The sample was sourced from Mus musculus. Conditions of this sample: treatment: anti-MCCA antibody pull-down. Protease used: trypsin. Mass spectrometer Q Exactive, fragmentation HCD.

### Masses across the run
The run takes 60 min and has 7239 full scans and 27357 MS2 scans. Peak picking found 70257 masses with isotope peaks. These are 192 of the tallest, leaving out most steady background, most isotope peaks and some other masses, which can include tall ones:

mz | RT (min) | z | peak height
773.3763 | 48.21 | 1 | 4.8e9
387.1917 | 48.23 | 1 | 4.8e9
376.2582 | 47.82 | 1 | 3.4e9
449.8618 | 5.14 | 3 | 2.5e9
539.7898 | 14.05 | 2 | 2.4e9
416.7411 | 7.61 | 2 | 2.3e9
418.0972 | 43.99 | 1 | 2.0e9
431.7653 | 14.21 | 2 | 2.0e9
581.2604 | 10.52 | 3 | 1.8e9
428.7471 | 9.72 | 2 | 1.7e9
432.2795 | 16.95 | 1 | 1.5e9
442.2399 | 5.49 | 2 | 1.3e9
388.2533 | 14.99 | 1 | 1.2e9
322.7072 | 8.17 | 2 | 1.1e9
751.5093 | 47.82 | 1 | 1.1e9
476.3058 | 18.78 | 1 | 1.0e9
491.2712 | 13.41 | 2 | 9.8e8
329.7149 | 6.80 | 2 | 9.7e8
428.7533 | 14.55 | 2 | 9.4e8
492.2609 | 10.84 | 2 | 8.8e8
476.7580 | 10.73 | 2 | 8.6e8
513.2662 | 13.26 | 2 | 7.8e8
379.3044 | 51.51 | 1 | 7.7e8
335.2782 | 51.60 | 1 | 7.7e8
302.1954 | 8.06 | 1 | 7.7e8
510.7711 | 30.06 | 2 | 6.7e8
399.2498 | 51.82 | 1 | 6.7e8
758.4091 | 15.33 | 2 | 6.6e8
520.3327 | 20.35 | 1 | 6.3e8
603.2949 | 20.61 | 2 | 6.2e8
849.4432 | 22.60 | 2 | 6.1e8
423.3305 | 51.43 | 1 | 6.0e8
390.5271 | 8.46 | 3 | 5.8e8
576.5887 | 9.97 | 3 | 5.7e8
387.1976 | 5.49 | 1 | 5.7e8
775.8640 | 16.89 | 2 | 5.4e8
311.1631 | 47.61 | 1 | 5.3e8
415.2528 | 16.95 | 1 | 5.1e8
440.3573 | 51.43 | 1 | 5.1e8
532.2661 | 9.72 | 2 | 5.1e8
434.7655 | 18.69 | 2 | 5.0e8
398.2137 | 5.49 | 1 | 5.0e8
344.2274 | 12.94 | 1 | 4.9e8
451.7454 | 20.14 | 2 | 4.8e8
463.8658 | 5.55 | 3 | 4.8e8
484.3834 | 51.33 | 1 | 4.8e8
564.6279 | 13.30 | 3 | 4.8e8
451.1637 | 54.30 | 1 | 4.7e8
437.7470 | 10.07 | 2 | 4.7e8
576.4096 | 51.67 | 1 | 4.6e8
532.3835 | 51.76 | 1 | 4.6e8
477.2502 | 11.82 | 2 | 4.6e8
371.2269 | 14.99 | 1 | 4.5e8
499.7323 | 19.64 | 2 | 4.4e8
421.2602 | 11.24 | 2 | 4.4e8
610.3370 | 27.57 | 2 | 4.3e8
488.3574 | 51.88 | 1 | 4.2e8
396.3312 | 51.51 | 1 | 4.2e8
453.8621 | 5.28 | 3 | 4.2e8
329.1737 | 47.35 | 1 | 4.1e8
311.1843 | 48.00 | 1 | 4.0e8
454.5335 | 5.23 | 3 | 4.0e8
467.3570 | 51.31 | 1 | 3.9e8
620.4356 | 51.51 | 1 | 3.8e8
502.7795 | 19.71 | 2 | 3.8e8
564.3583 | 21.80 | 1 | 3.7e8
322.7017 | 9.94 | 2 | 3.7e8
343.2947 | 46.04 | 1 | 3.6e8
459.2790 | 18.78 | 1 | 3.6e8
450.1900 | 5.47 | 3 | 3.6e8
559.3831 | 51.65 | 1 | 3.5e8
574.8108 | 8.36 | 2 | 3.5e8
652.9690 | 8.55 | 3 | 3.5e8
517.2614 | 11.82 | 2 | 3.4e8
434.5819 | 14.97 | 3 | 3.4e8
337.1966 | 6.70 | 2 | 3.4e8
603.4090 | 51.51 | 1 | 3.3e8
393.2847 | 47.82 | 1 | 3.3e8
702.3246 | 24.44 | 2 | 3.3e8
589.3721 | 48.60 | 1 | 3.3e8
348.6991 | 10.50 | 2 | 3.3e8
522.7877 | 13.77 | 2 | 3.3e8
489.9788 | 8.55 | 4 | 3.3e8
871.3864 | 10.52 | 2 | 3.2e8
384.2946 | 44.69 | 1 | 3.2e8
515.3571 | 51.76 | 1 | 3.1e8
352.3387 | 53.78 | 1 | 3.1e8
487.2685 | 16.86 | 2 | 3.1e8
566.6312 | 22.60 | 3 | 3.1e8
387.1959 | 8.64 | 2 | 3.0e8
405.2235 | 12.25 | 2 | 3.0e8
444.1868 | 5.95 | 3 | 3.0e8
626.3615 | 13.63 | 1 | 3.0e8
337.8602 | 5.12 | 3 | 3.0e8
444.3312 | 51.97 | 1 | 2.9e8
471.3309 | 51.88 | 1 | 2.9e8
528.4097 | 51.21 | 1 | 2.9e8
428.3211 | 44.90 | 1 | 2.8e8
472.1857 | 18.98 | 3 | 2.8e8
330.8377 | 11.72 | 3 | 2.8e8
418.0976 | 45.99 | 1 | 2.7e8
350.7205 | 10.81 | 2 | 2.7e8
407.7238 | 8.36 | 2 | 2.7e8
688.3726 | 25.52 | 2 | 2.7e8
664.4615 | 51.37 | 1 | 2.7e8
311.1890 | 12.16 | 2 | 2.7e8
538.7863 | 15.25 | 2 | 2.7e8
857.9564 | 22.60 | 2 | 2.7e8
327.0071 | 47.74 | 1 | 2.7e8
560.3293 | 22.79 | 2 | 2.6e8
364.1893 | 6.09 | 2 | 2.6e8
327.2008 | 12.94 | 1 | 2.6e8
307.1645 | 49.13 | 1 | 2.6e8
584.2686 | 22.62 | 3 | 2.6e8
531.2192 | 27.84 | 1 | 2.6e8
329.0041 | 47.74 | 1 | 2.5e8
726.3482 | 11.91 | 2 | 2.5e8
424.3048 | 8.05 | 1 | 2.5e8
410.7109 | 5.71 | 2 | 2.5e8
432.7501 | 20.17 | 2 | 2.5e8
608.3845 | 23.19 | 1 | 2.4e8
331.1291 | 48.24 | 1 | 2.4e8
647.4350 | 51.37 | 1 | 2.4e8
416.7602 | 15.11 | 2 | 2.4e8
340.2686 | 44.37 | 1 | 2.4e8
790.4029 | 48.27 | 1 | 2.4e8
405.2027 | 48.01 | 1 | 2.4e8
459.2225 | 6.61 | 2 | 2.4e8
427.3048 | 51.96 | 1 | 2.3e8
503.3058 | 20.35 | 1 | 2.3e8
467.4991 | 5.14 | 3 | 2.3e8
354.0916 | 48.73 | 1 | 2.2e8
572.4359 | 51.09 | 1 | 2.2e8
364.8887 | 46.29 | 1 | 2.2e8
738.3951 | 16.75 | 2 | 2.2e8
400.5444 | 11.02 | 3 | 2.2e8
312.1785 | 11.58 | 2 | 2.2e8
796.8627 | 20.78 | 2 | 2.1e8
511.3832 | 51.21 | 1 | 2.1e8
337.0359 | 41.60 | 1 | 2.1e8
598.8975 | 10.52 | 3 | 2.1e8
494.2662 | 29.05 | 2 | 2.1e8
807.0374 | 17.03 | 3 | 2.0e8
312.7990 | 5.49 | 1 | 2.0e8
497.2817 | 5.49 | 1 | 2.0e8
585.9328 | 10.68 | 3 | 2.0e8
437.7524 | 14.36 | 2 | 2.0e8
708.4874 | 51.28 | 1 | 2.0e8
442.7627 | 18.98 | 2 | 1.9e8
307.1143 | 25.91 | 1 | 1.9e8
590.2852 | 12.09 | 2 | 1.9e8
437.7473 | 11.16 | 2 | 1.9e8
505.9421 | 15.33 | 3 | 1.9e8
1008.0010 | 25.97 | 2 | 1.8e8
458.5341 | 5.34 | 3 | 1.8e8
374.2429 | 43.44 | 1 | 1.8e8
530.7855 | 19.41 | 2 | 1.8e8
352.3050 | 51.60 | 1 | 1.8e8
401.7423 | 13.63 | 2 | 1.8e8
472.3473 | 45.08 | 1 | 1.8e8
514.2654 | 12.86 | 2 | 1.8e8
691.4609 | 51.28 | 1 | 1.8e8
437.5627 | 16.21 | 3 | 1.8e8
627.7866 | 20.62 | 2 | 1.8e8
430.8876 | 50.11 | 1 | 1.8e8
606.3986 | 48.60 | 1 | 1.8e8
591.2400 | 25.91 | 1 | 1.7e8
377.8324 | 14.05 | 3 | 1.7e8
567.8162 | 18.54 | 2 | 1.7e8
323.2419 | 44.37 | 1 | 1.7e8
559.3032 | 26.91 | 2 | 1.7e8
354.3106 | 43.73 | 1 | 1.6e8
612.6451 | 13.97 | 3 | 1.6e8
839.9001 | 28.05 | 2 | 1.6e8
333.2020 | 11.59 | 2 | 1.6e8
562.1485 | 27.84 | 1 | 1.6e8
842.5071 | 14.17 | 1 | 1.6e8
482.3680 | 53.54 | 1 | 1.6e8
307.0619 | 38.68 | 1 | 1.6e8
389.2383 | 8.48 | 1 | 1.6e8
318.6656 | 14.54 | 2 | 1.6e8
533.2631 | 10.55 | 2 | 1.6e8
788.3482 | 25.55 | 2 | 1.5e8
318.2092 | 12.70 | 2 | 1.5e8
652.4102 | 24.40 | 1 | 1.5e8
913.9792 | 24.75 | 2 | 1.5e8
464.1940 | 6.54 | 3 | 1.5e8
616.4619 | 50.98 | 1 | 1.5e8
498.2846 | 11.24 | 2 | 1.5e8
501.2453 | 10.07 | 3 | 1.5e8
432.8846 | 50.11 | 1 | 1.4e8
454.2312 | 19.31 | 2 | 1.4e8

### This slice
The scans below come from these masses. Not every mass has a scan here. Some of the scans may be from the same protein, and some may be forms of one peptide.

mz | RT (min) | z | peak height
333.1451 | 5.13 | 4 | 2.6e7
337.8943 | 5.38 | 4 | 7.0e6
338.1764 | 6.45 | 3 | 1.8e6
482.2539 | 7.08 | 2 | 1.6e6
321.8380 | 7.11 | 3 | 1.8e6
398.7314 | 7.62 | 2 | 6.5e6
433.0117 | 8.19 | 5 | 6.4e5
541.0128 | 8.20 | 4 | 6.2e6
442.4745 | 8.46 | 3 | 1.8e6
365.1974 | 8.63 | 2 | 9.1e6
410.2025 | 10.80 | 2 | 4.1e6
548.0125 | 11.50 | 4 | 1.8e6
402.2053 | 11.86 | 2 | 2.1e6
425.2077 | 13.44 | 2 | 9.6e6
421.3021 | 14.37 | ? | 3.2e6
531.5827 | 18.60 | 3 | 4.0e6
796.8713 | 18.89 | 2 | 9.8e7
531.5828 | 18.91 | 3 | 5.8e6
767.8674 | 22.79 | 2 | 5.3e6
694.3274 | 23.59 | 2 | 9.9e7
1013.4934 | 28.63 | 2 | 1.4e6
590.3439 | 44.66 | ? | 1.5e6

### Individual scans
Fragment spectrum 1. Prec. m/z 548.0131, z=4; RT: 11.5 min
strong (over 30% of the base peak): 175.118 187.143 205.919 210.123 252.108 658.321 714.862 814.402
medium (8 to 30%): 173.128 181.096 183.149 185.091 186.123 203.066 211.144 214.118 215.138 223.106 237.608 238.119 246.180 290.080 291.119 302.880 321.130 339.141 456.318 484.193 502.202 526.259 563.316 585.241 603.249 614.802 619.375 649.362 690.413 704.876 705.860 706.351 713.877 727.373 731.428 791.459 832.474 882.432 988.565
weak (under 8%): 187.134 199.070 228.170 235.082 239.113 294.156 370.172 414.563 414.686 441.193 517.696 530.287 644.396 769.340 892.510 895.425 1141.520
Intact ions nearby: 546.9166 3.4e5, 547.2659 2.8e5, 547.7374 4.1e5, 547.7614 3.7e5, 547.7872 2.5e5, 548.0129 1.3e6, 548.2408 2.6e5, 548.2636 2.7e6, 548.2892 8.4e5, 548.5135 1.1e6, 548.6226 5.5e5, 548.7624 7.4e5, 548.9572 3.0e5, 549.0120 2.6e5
Top candidate: HNSYTC(+57.02)EATHK(+27.99)TSTSPIVK
Certainty: highly likely
Source protein: Igk protein (Igk, Q58EU8)
Peaks accounted for:
252.108 b2+
246.180 y2+
339.141 b3+
456.318 y4+
585.241 b5-H2O+
502.202 b4+
832.474 y8+
988.565 y9+
704.876 y13-H2O++
603.249 b5+
484.193 b4-H2O+
321.130 b3-H2O+
563.316 y10++
649.362 y12++
713.877 y13++
731.428 y7+
235.082 b2-NH3+
228.170 y2-H2O+
644.396 y6+

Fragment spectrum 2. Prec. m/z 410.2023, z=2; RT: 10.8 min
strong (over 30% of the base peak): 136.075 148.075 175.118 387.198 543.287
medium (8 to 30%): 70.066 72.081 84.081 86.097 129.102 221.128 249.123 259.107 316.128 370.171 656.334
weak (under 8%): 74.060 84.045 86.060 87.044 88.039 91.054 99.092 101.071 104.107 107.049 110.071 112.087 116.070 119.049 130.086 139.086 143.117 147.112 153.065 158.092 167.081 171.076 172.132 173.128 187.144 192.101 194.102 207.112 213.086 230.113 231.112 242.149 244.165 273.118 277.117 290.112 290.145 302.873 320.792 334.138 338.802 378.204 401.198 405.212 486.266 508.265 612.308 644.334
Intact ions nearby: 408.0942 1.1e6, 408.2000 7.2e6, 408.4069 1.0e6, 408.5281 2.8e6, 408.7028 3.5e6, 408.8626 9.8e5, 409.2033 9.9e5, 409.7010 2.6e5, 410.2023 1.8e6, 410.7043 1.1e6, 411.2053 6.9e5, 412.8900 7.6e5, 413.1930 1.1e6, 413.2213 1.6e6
Top candidate: YP(+15.99)GVPDR
Certainty: highly likely
Source protein: a variant or close relative of Ig kappa chain V-V region MOPC 21 (P01634)
Peaks accounted for:
136.075 immonium Y
543.287 y5+
387.198 y3+
175.118 y1+
249.123 a2+
316.128 b3-H2O+
370.171 y3-NH3+
70.066 immonium P
72.081 immonium V
656.334 y6+
259.107 b2-H2O+
277.117 b2+
486.266 y4+
334.138 b3+
158.092 y1-NH3+
112.087 immonium R-NH3
213.086 internal-PD
171.076 internal-P(+15.99)G
290.145 y2+
401.198 precursor-H2O++
273.118 y2-NH3+
88.039 immonium D

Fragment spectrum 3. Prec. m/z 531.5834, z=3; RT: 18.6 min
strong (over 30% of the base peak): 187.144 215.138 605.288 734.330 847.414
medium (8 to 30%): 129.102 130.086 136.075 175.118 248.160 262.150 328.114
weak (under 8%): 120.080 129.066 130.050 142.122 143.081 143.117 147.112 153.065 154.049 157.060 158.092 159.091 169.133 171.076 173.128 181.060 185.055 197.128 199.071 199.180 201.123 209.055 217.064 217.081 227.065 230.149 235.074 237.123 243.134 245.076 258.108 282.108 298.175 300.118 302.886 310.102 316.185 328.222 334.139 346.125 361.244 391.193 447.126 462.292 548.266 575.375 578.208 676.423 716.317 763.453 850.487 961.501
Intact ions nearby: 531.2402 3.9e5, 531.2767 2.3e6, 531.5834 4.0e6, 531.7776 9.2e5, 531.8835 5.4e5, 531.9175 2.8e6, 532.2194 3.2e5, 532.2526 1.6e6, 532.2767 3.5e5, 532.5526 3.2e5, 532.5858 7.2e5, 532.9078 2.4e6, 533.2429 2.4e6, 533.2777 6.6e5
Top candidate: (+42.01)-DSTYSM(+15.99)SSTLTLTK
Certainty: more likely than not
Source protein: Igk protein (Igk, Q58EU8), if the peptide is right
Peaks accounted for:
136.075 immonium Y
129.102 y1-H2O+
248.160 y2+
130.086 y1-NH3+
328.114 b3-H2O+
147.112 y1+
462.292 y4+
676.423 y6+
227.065 b2-H2O+
361.244 y3+
130.050 a1+
217.081 a2+
575.375 y5+
850.487 y8+
346.125 b3+
763.453 y7+
298.175 internal-TLT-H2O
328.222 internal-LTL
230.149 y2-H2O+
578.208 b5-H2O+
245.076 b2+
316.185 internal-TLT

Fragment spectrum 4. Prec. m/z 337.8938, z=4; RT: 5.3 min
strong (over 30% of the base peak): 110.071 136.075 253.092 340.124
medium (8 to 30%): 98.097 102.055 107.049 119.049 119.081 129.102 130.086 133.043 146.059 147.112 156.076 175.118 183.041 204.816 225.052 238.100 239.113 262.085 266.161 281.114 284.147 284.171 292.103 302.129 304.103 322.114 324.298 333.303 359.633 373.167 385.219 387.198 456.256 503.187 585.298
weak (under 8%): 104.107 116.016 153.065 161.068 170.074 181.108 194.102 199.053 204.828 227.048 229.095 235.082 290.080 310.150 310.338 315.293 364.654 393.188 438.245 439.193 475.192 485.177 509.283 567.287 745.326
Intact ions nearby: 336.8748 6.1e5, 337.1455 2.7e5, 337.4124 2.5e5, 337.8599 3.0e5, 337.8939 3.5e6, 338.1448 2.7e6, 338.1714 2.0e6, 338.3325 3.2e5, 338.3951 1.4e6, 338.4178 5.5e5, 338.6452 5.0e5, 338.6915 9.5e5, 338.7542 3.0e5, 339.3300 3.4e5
Top candidate: HN(+0.98)SYTC(+57.02)EATHK
Certainty: almost certain
Source protein: Igk protein (Igk, Q58EU8)
Peaks accounted for:
136.075 immonium Y
110.071 immonium H
253.092 b2+
340.124 b3+
284.171 y2+
129.102 y1-H2O+
456.256 y4+
133.043 immonium C(cam)
322.114 b3-H2O+
266.161 y2-H2O+
585.298 y5+
147.112 y1+
262.085 internal-TC(+57.02)
239.113 internal-TH
130.086 y1-NH3+
503.187 b4+
102.055 immonium E
284.147 y5-H2O++
385.219 y3+
373.167 y6++
567.287 y5-H2O+
485.177 b4-H2O+
235.082 b2-H2O+
364.654 y6-NH3++
439.193 internal-EATH
475.192 a4+
290.080 internal-C(+57.02)E
310.150 internal-ATH
438.245 y4-H2O+
745.326 y6+

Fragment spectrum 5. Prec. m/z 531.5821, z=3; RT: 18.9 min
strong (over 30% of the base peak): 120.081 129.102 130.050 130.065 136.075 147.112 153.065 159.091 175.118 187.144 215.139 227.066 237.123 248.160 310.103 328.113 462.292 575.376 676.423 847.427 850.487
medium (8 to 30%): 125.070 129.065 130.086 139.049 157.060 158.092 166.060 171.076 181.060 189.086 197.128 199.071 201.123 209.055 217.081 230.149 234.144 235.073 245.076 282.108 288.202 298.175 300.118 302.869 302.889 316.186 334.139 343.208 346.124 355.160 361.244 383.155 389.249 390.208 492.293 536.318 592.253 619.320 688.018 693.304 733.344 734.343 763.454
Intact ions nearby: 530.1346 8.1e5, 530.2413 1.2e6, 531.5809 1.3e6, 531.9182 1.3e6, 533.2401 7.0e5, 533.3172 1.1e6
Top candidate: (+42.01)-DSTYSM(+15.99)SSTLTLTK
Certainty: highly likely
Source protein: Igk protein (Igk, Q58EU8)
Peaks accounted for:
136.075 immonium Y
462.292 y4+
227.066 b2-H2O+
129.102 y1-H2O+
147.112 y1+
248.160 y2+
328.113 b3-H2O+
676.423 y6+
130.050 a1+
575.376 y5+
850.487 y8+
217.081 a2+
346.124 b3+
361.244 y3+
763.454 y7+
130.086 y1-NH3+
298.175 internal-TLT-H2O
316.186 internal-TLT
245.076 b2+
230.149 y2-H2O+

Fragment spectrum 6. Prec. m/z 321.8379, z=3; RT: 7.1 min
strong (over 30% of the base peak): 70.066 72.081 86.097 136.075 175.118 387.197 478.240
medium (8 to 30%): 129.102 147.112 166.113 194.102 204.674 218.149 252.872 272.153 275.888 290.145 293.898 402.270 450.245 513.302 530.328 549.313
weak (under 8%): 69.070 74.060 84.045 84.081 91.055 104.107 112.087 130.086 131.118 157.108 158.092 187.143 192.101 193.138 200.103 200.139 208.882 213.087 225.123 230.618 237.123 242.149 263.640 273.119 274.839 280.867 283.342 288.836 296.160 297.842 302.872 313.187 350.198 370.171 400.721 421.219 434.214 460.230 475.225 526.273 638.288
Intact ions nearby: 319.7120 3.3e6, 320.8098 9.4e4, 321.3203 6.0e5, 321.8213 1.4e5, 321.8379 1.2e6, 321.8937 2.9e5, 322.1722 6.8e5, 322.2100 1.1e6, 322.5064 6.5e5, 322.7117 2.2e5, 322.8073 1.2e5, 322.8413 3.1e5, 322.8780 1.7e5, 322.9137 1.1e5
Top candidate: RYTGVPDR
Certainty: almost certain
Source protein: Ig kappa chain V-V region MOPC 21 (P01634) (or a close relative)
Peaks accounted for:
72.081 immonium V
478.240 b4+
387.197 y3+
175.118 y1+
70.066 immonium P
136.075 immonium Y
194.102 y3++
290.145 y2+
450.245 a4+
158.092 y1-NH3+
112.087 immonium R-NH3
74.060 immonium T
370.171 y3-NH3+
157.108 y1-H2O+
421.219 b3+
273.119 y2-NH3+
460.230 b4-H2O+
213.087 internal-PD
230.618 b4-H2O++

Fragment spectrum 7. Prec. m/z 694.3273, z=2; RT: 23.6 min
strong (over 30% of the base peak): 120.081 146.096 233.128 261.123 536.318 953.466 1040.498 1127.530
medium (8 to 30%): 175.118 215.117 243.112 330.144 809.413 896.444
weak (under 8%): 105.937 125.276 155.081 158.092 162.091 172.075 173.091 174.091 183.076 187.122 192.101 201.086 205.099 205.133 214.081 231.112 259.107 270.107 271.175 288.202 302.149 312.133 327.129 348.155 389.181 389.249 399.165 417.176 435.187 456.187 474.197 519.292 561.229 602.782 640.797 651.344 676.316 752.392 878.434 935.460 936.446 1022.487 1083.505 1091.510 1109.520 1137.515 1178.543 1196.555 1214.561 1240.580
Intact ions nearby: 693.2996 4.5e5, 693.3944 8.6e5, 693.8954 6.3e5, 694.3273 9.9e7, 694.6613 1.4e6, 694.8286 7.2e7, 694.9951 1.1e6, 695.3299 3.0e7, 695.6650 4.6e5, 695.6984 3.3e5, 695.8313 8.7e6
Top candidate: M(+15.99)LSSVC(+57.02)VWSFR
Certainty: about even
Source protein: Voltage-gated potassium channel KCNC3 (Kcnc3, Q63959), if the peptide is right
Peaks accounted for:
233.128 a2+
1127.530 y9+
261.123 b2+
953.466 y7+
1040.498 y8+
120.081 immonium F
243.112 b2-H2O+
330.144 b3-H2O+
175.118 y1+
1109.520 y9-H2O+
417.176 b4-H2O+
348.155 b3+
1022.487 y8-H2O+
935.460 y7-H2O+
936.446 y7-NH3+
435.187 b4+
158.092 y1-NH3+

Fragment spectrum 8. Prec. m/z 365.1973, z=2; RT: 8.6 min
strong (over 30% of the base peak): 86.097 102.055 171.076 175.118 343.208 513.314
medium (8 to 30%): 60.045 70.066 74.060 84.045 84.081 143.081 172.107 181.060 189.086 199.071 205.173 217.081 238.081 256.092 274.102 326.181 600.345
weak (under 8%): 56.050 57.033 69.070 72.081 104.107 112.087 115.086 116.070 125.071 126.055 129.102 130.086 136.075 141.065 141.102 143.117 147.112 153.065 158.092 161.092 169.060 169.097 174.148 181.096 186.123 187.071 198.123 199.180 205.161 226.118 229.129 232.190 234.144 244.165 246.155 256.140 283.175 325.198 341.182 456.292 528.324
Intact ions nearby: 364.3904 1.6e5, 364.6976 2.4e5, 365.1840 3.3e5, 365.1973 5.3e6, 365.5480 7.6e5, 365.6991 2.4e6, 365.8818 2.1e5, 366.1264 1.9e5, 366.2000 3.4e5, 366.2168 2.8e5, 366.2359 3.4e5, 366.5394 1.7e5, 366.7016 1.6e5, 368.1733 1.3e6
Top candidate: ESGIPAR
Certainty: almost certain
Source protein: a variant or close relative of Igk protein (Igk, Q58EU8)
Peaks accounted for:
343.208 y3+
86.097 immonium L/I
513.314 y5+
102.055 a1+
175.118 y1+
326.181 y3-NH3+
189.086 a2+
70.066 immonium P
256.092 b3-H2O+
199.071 b2-H2O+
84.045 immonium E-H2O
60.045 immonium S
600.345 y6+
274.102 b3+
217.081 b2+
456.292 y4+
169.097 internal-PA
325.198 y3-H2O+
246.155 y2+
229.129 y2-NH3+
141.102 internal-PA-CO
158.092 y1-NH3+
112.087 immonium R-NH3

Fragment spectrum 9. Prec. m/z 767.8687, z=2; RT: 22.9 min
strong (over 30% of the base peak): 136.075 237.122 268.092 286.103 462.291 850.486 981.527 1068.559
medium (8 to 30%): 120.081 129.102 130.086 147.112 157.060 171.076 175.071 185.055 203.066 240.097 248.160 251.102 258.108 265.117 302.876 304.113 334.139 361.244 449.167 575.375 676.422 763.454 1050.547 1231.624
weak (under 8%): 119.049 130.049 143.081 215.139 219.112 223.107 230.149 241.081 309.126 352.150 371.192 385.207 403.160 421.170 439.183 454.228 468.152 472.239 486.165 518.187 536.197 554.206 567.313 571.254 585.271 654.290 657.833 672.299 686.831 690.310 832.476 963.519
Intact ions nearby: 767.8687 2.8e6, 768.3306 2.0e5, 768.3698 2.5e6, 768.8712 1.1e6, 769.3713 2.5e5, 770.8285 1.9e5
Against scan 5, the neutral mass is about 58.00 Da lighter. Shared peaks include scan 5's y1+, y2+, y3+, y4+, y5+, y6+, y7+ and y8+.
Top candidate: DSTYSMSSTLTLTK
Certainty: almost certain
Source protein: Igk protein (Igk, Q58EU8)
Peaks accounted for:
286.103 b3-H2O+
1068.559 y10+
136.075 immonium Y
850.486 y8+
981.527 y9+
462.291 y4+
237.122 internal-TY-CO
248.160 y2+
763.454 y7+
1231.624 y11+
361.244 y3+
147.112 y1+
304.113 b3+
129.102 y1-H2O+
676.422 y6+
185.055 b2-H2O+
265.117 internal-TY
575.375 y5+
203.066 b2+
449.167 b4-H2O+
334.139 internal-STY-H2O
175.071 a2+
1050.547 y10-H2O+
251.102 internal-YS
130.086 y1-NH3+
657.833 y12-H2O++
536.197 b5-H2O+
215.139 internal-TL
352.150 internal-STY
832.476 y8-H2O+
230.149 y2-H2O+
223.107 internal-YS-CO
963.519 y9-H2O+
554.206 b5+
439.183 internal-STYS

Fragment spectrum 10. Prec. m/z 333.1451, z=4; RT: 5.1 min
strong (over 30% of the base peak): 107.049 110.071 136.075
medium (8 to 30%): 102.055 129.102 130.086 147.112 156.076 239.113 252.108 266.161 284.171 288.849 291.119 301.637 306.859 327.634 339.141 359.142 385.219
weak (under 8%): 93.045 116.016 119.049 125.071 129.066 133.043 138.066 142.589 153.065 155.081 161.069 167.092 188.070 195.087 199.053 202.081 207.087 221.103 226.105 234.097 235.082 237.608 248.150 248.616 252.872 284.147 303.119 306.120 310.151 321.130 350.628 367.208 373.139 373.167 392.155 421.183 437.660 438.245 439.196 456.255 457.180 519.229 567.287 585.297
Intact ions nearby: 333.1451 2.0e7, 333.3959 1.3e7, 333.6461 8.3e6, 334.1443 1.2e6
Relative to scan 4, this peptide measures about 18.99 Da lighter. Recurring here: that scan's y1+, y2+, y3+, y4+, y5+ and y6++. Moved by the same mass: scan 4's b3+ to 321.130.
Top candidate: HNS(-18.01)YTC(+57.02)EATHK
Certainty: more likely than not
Other possibilities: HNSYT(-18.01)C(+57.02)EATHK (less likely)
Source protein: Igk protein (Igk, Q58EU8)
Peaks accounted for (best match):
110.071 immonium H
136.075 immonium Y
252.108 b2+
284.171 y2+
102.055 immonium E
239.113 internal-TH
130.086 y1-NH3+
266.161 y2-H2O+
129.102 y1-H2O+
147.112 y1+
385.219 y3+
235.082 b2-NH3+
161.069 b3++
284.147 y5-H2O++
456.255 y4+
321.130 b3+
142.589 y2++
133.043 immonium C(cam)
303.119 b3-H2O+
437.660 b7++
585.297 y5+
567.287 y5-H2O+
310.151 internal-ATH
221.103 internal-TH-H2O
373.139 b6++
367.208 y3-H2O+
439.196 internal-EATH
234.097 b2-H2O+
438.245 y4-H2O+
373.167 y6++

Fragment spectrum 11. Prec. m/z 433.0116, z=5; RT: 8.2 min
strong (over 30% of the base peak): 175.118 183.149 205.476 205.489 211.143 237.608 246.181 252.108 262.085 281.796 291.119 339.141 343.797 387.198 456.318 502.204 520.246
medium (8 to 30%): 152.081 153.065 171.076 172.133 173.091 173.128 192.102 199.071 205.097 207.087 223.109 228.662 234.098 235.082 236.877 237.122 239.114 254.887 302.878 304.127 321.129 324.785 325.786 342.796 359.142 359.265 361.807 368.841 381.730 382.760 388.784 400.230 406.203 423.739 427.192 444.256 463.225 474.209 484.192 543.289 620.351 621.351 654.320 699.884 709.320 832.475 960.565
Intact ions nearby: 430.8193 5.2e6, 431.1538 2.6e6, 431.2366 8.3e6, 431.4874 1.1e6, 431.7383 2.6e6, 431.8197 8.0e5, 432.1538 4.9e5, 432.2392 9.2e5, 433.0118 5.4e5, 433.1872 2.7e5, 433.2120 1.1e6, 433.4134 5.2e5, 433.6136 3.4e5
Against scan 1, the neutral mass is about 28.00 Da lighter. The peaks in common include that scan's b2+, b3+, b4+, y2+, y4+ and y8+. Moved by the same mass, divided by the ion's charge: that scan's y9+ to 960.565, y13++ to 699.884.
Top candidate: HNSYTC(+57.02)EATHKTSTSPIVK
Certainty: almost certain
Source protein: Igk protein (Igk, Q58EU8)
Peaks accounted for:
252.108 b2+
339.141 b3+
246.181 y2+
456.318 y4+
502.204 b4+
832.475 y8+
228.662 y4++
484.192 b4-H2O+
321.129 b3-H2O+
235.082 b2-NH3+
359.265 y3+
960.565 y9+
400.230 y11+++
474.209 a4+
699.884 y13++
234.098 b2-H2O+

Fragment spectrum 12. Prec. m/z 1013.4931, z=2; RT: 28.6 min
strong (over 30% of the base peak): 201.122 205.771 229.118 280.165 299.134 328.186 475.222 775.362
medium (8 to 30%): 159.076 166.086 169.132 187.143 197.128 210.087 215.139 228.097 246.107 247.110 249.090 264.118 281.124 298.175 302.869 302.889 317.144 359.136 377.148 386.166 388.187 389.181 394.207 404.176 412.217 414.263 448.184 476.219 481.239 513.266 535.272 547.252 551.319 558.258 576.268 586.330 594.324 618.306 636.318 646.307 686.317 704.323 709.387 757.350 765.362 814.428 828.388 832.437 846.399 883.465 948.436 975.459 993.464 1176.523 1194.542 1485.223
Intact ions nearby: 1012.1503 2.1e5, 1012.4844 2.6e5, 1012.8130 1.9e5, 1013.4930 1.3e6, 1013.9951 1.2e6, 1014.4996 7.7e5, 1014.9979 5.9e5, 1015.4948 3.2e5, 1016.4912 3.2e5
Top candidate: DIVM(+15.99)TQAAFSNPVTLGTSAS
Certainty: almost certain
Source protein: Ig kappa chain V-II region 2S1.3 (P01629)
Peaks accounted for:
280.165 internal-PVT-H2O
328.186 b3+
775.362 b7+
201.122 a2+
229.118 b2+
475.222 b4+
299.134 internal-SNP
298.175 internal-PVT
993.464 b9+
846.399 b8+
832.437 y9+
404.176 y5-H2O+
412.217 internal-NPVT
159.076 y2-H2O+
317.144 internal-GTSA
247.110 internal-VM(+15.99)
558.258 b5-H2O+
576.268 b5+
1176.523 b11-H2O+
246.107 y3-H2O+
757.350 b7-H2O+
197.128 internal-PV
169.132 internal-PV-CO
828.388 b8-H2O+
476.219 internal-VM(+15.99)TQ
377.148 internal-M(+15.99)TQ
636.318 y7+
704.323 b6+
814.428 y9-H2O+
187.143 internal-TL-CO
215.139 internal-TL
359.136 internal-M(+15.99)TQ-H2O
448.184 internal-M(+15.99)TQA
686.317 b6-H2O+
535.272 y6+
975.459 b9-H2O+
1194.542 b11+
264.118 y3+
618.306 y7-H2O+
249.090 internal-M(+15.99)T
281.124 internal-SNP-H2O

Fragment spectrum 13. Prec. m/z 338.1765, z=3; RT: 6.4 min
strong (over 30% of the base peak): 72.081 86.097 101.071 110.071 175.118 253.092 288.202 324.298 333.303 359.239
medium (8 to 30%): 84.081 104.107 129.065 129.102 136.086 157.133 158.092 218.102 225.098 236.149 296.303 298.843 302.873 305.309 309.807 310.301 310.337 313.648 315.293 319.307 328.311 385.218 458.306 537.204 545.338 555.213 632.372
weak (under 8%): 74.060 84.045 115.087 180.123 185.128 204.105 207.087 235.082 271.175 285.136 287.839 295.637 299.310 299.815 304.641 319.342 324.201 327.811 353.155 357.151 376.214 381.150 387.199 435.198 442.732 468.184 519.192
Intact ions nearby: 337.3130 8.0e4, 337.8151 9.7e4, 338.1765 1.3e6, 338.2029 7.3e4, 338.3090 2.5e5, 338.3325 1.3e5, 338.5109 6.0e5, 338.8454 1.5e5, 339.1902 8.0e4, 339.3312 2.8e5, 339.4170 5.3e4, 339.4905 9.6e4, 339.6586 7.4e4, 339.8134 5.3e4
Top candidate: GADHSSVAIR
Certainty: almost certain
Source protein: Putative mitochondrial transporter UCP3 (Ucp3, P56501)
Peaks accounted for:
359.239 y3+
72.081 immonium V
175.118 y1+
101.071 a2+
86.097 immonium L/I
288.202 y2+
110.071 immonium H
253.092 internal-DH
632.372 y6+
129.065 b2+
225.098 internal-HS
157.133 internal-AI-CO
537.204 b6-H2O+
545.338 y5+
158.092 y1-NH3+
555.213 b6+
385.218 y7++
458.306 y4+
442.732 y8++
381.150 b4+
271.175 y2-NH3+
376.214 y7-H2O++
185.128 internal-AI
468.184 b5+
353.155 a4+
180.123 y3++
207.087 internal-HS-H2O

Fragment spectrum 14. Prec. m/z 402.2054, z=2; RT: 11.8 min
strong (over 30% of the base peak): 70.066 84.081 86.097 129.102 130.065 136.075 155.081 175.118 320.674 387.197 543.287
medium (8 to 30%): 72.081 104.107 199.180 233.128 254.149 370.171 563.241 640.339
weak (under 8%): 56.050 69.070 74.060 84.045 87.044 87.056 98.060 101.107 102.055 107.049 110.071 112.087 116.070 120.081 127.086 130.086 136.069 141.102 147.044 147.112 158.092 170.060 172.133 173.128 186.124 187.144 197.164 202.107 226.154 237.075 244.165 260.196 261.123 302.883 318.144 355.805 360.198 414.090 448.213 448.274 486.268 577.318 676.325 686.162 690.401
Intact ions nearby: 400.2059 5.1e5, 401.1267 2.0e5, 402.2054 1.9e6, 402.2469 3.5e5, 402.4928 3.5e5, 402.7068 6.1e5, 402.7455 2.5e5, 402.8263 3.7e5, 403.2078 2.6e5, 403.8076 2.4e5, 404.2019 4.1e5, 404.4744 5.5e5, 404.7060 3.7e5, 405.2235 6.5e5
Against scan 2, this peptide measures about 15.99 Da lighter. The peaks in common include that scan's y1+, y3+, y4+ and y5+. Shifted by that mass: scan 2's b2+ to 261.123, b3+ to 318.144, y6+ to 640.339.
Top candidate: YPGVPDR
Certainty: almost certain
Source protein: a variant or close relative of Ig kappa chain V-V region MOPC 21 (P01634)
Peaks accounted for:
70.066 immonium P
320.674 y6++
136.075 immonium Y
543.287 y5+
387.197 y3+
175.118 y1+
155.081 internal-PG
72.081 immonium V
640.339 y6+
254.149 internal-PGV
233.128 a2+
370.171 y3-NH3+
486.268 y4+
318.144 b3+
261.123 b2+
158.092 y1-NH3+
112.087 immonium R-NH3
127.086 internal-PG-CO

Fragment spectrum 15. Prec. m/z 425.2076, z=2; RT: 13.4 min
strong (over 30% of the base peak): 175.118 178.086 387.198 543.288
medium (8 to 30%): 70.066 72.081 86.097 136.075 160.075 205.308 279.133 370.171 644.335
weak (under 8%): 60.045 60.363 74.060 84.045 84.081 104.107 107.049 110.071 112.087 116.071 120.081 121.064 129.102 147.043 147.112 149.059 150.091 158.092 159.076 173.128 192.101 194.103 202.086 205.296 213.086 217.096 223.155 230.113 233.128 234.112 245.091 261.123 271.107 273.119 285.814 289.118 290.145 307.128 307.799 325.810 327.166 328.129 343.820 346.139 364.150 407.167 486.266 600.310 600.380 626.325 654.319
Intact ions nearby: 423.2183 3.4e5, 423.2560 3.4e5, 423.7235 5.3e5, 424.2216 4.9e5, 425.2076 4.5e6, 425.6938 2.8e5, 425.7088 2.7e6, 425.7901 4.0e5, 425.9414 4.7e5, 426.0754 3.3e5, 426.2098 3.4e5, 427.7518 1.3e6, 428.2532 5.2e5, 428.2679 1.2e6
Against scan 6, the neutral mass is about 114.09 Da lighter. Shared peaks include scan 6's y1+, y2+ and y3+. Moved by the same mass: that scan's b3+ to 307.128 (b2+ here), b4+ to 364.150 (b3+ here).
Top candidate: (+42.01)-YTGVPDR
Certainty: highly likely
Source protein: Ig kappa chain V-V region MOPC 21 (P01634) (or a close relative)
Peaks accounted for:
178.086 a1+
543.288 y5+
175.118 y1+
387.198 y3+
644.335 y6+
370.171 y3-NH3+
279.133 a2+
136.075 immonium Y
70.066 immonium P
72.081 immonium V
289.118 b2-H2O+
346.139 b3-H2O+
486.266 y4+
364.150 b3+
213.086 internal-PD
307.128 b2+
273.119 y2-NH3+
74.060 immonium T
112.087 immonium R-NH3
158.092 y1-NH3+
290.145 y2+
159.076 internal-TG
626.325 y6-H2O+

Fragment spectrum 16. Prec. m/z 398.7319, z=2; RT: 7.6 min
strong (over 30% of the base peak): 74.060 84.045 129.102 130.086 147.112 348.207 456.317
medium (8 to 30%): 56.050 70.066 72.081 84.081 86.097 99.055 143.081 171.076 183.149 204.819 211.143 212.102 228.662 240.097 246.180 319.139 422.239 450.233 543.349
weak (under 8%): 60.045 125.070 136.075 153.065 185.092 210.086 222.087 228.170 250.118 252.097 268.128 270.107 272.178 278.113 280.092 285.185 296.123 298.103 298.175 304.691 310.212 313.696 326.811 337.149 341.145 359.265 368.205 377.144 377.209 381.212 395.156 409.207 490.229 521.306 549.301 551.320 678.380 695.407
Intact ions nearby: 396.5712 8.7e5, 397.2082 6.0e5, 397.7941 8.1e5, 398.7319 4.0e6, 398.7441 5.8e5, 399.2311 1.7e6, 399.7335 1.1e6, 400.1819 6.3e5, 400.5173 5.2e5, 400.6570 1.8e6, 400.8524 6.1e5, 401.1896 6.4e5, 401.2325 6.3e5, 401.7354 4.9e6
Top candidate: (+26.02)-AGDAPLVK
Certainty: highly likely
Source protein: Protocadherin 9 (Pcdh9, F8VPK8)
Peaks accounted for:
147.112 y1+
130.086 y1-NH3+
129.102 y1-H2O+
456.317 y4+
246.180 y2+
84.081 immonium K-NH3
72.081 immonium V
70.066 immonium P
228.662 y4++
86.097 immonium L/I
310.212 internal-PLV
359.265 y3+
228.170 y2-H2O+
270.107 b3+
341.145 b4+
252.097 b3-H2O+

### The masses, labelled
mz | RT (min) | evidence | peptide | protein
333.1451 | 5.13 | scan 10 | HNS(-18.01)YTC(+57.02)EATHK (site uncertain) | Igk
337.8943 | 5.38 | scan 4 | HN(+0.98)SYTC(+57.02)EATHK | Igk
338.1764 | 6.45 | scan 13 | GADHSSVAIR | Ucp3
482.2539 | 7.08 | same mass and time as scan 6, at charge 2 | RYTGVPDR | Ig kappa chain V-V region MOPC 21 (P01634) (or a close relative)
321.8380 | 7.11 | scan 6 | RYTGVPDR | Ig kappa chain V-V region MOPC 21 (P01634) (or a close relative)
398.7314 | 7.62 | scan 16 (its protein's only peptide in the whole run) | (+26.02)-AGDAPLVK | Pcdh9 (rests on one peptide)
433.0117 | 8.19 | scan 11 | HNSYTC(+57.02)EATHKTSTSPIVK | Igk
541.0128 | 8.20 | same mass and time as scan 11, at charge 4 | HNSYTC(+57.02)EATHKTSTSPIVK | Igk
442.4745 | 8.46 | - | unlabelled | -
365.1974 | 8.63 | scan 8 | ESGIPAR | a variant or close relative of Igk
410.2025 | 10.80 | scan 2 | YP(+15.99)GVPDR | a variant or close relative of Ig kappa chain V-V region MOPC 21 (P01634)
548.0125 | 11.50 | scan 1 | HNSYTC(+57.02)EATHK(+27.99)TSTSPIVK | Igk
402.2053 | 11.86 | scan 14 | YPGVPDR | a variant or close relative of Ig kappa chain V-V region MOPC 21 (P01634)
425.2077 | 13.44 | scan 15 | (+42.01)-YTGVPDR | Ig kappa chain V-V region MOPC 21 (P01634) (or a close relative)
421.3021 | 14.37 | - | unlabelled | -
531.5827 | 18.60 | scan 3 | (+42.01)-DSTYSM(+15.99)SSTLTLTK (uncertain) | Igk, if the peptide is right
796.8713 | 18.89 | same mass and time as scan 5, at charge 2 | (+42.01)-DSTYSM(+15.99)SSTLTLTK | Igk
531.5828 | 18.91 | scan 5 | (+42.01)-DSTYSM(+15.99)SSTLTLTK | Igk
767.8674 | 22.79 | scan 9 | DSTYSMSSTLTLTK | Igk
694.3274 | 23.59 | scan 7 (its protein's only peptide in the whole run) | M(+15.99)LSSVC(+57.02)VWSFR (uncertain) | Kcnc3, if the peptide is right (rests on one peptide)
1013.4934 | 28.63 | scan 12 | DIVM(+15.99)TQAAFSNPVTLGTSAS | Ig kappa chain V-II region 2S1.3 (P01629)
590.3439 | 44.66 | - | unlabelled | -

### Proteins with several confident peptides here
- Scans 1, 4, 5, 8, 9, 10 and 11: 4 peptides of Igk protein (Igk, Q58EU8) or of its close relatives. Scan 3 may belong here too.
- Scans 2, 6, 14 and 15: 3 peptides of Ig kappa chain V-V region MOPC 21 (P01634) or of its close relatives.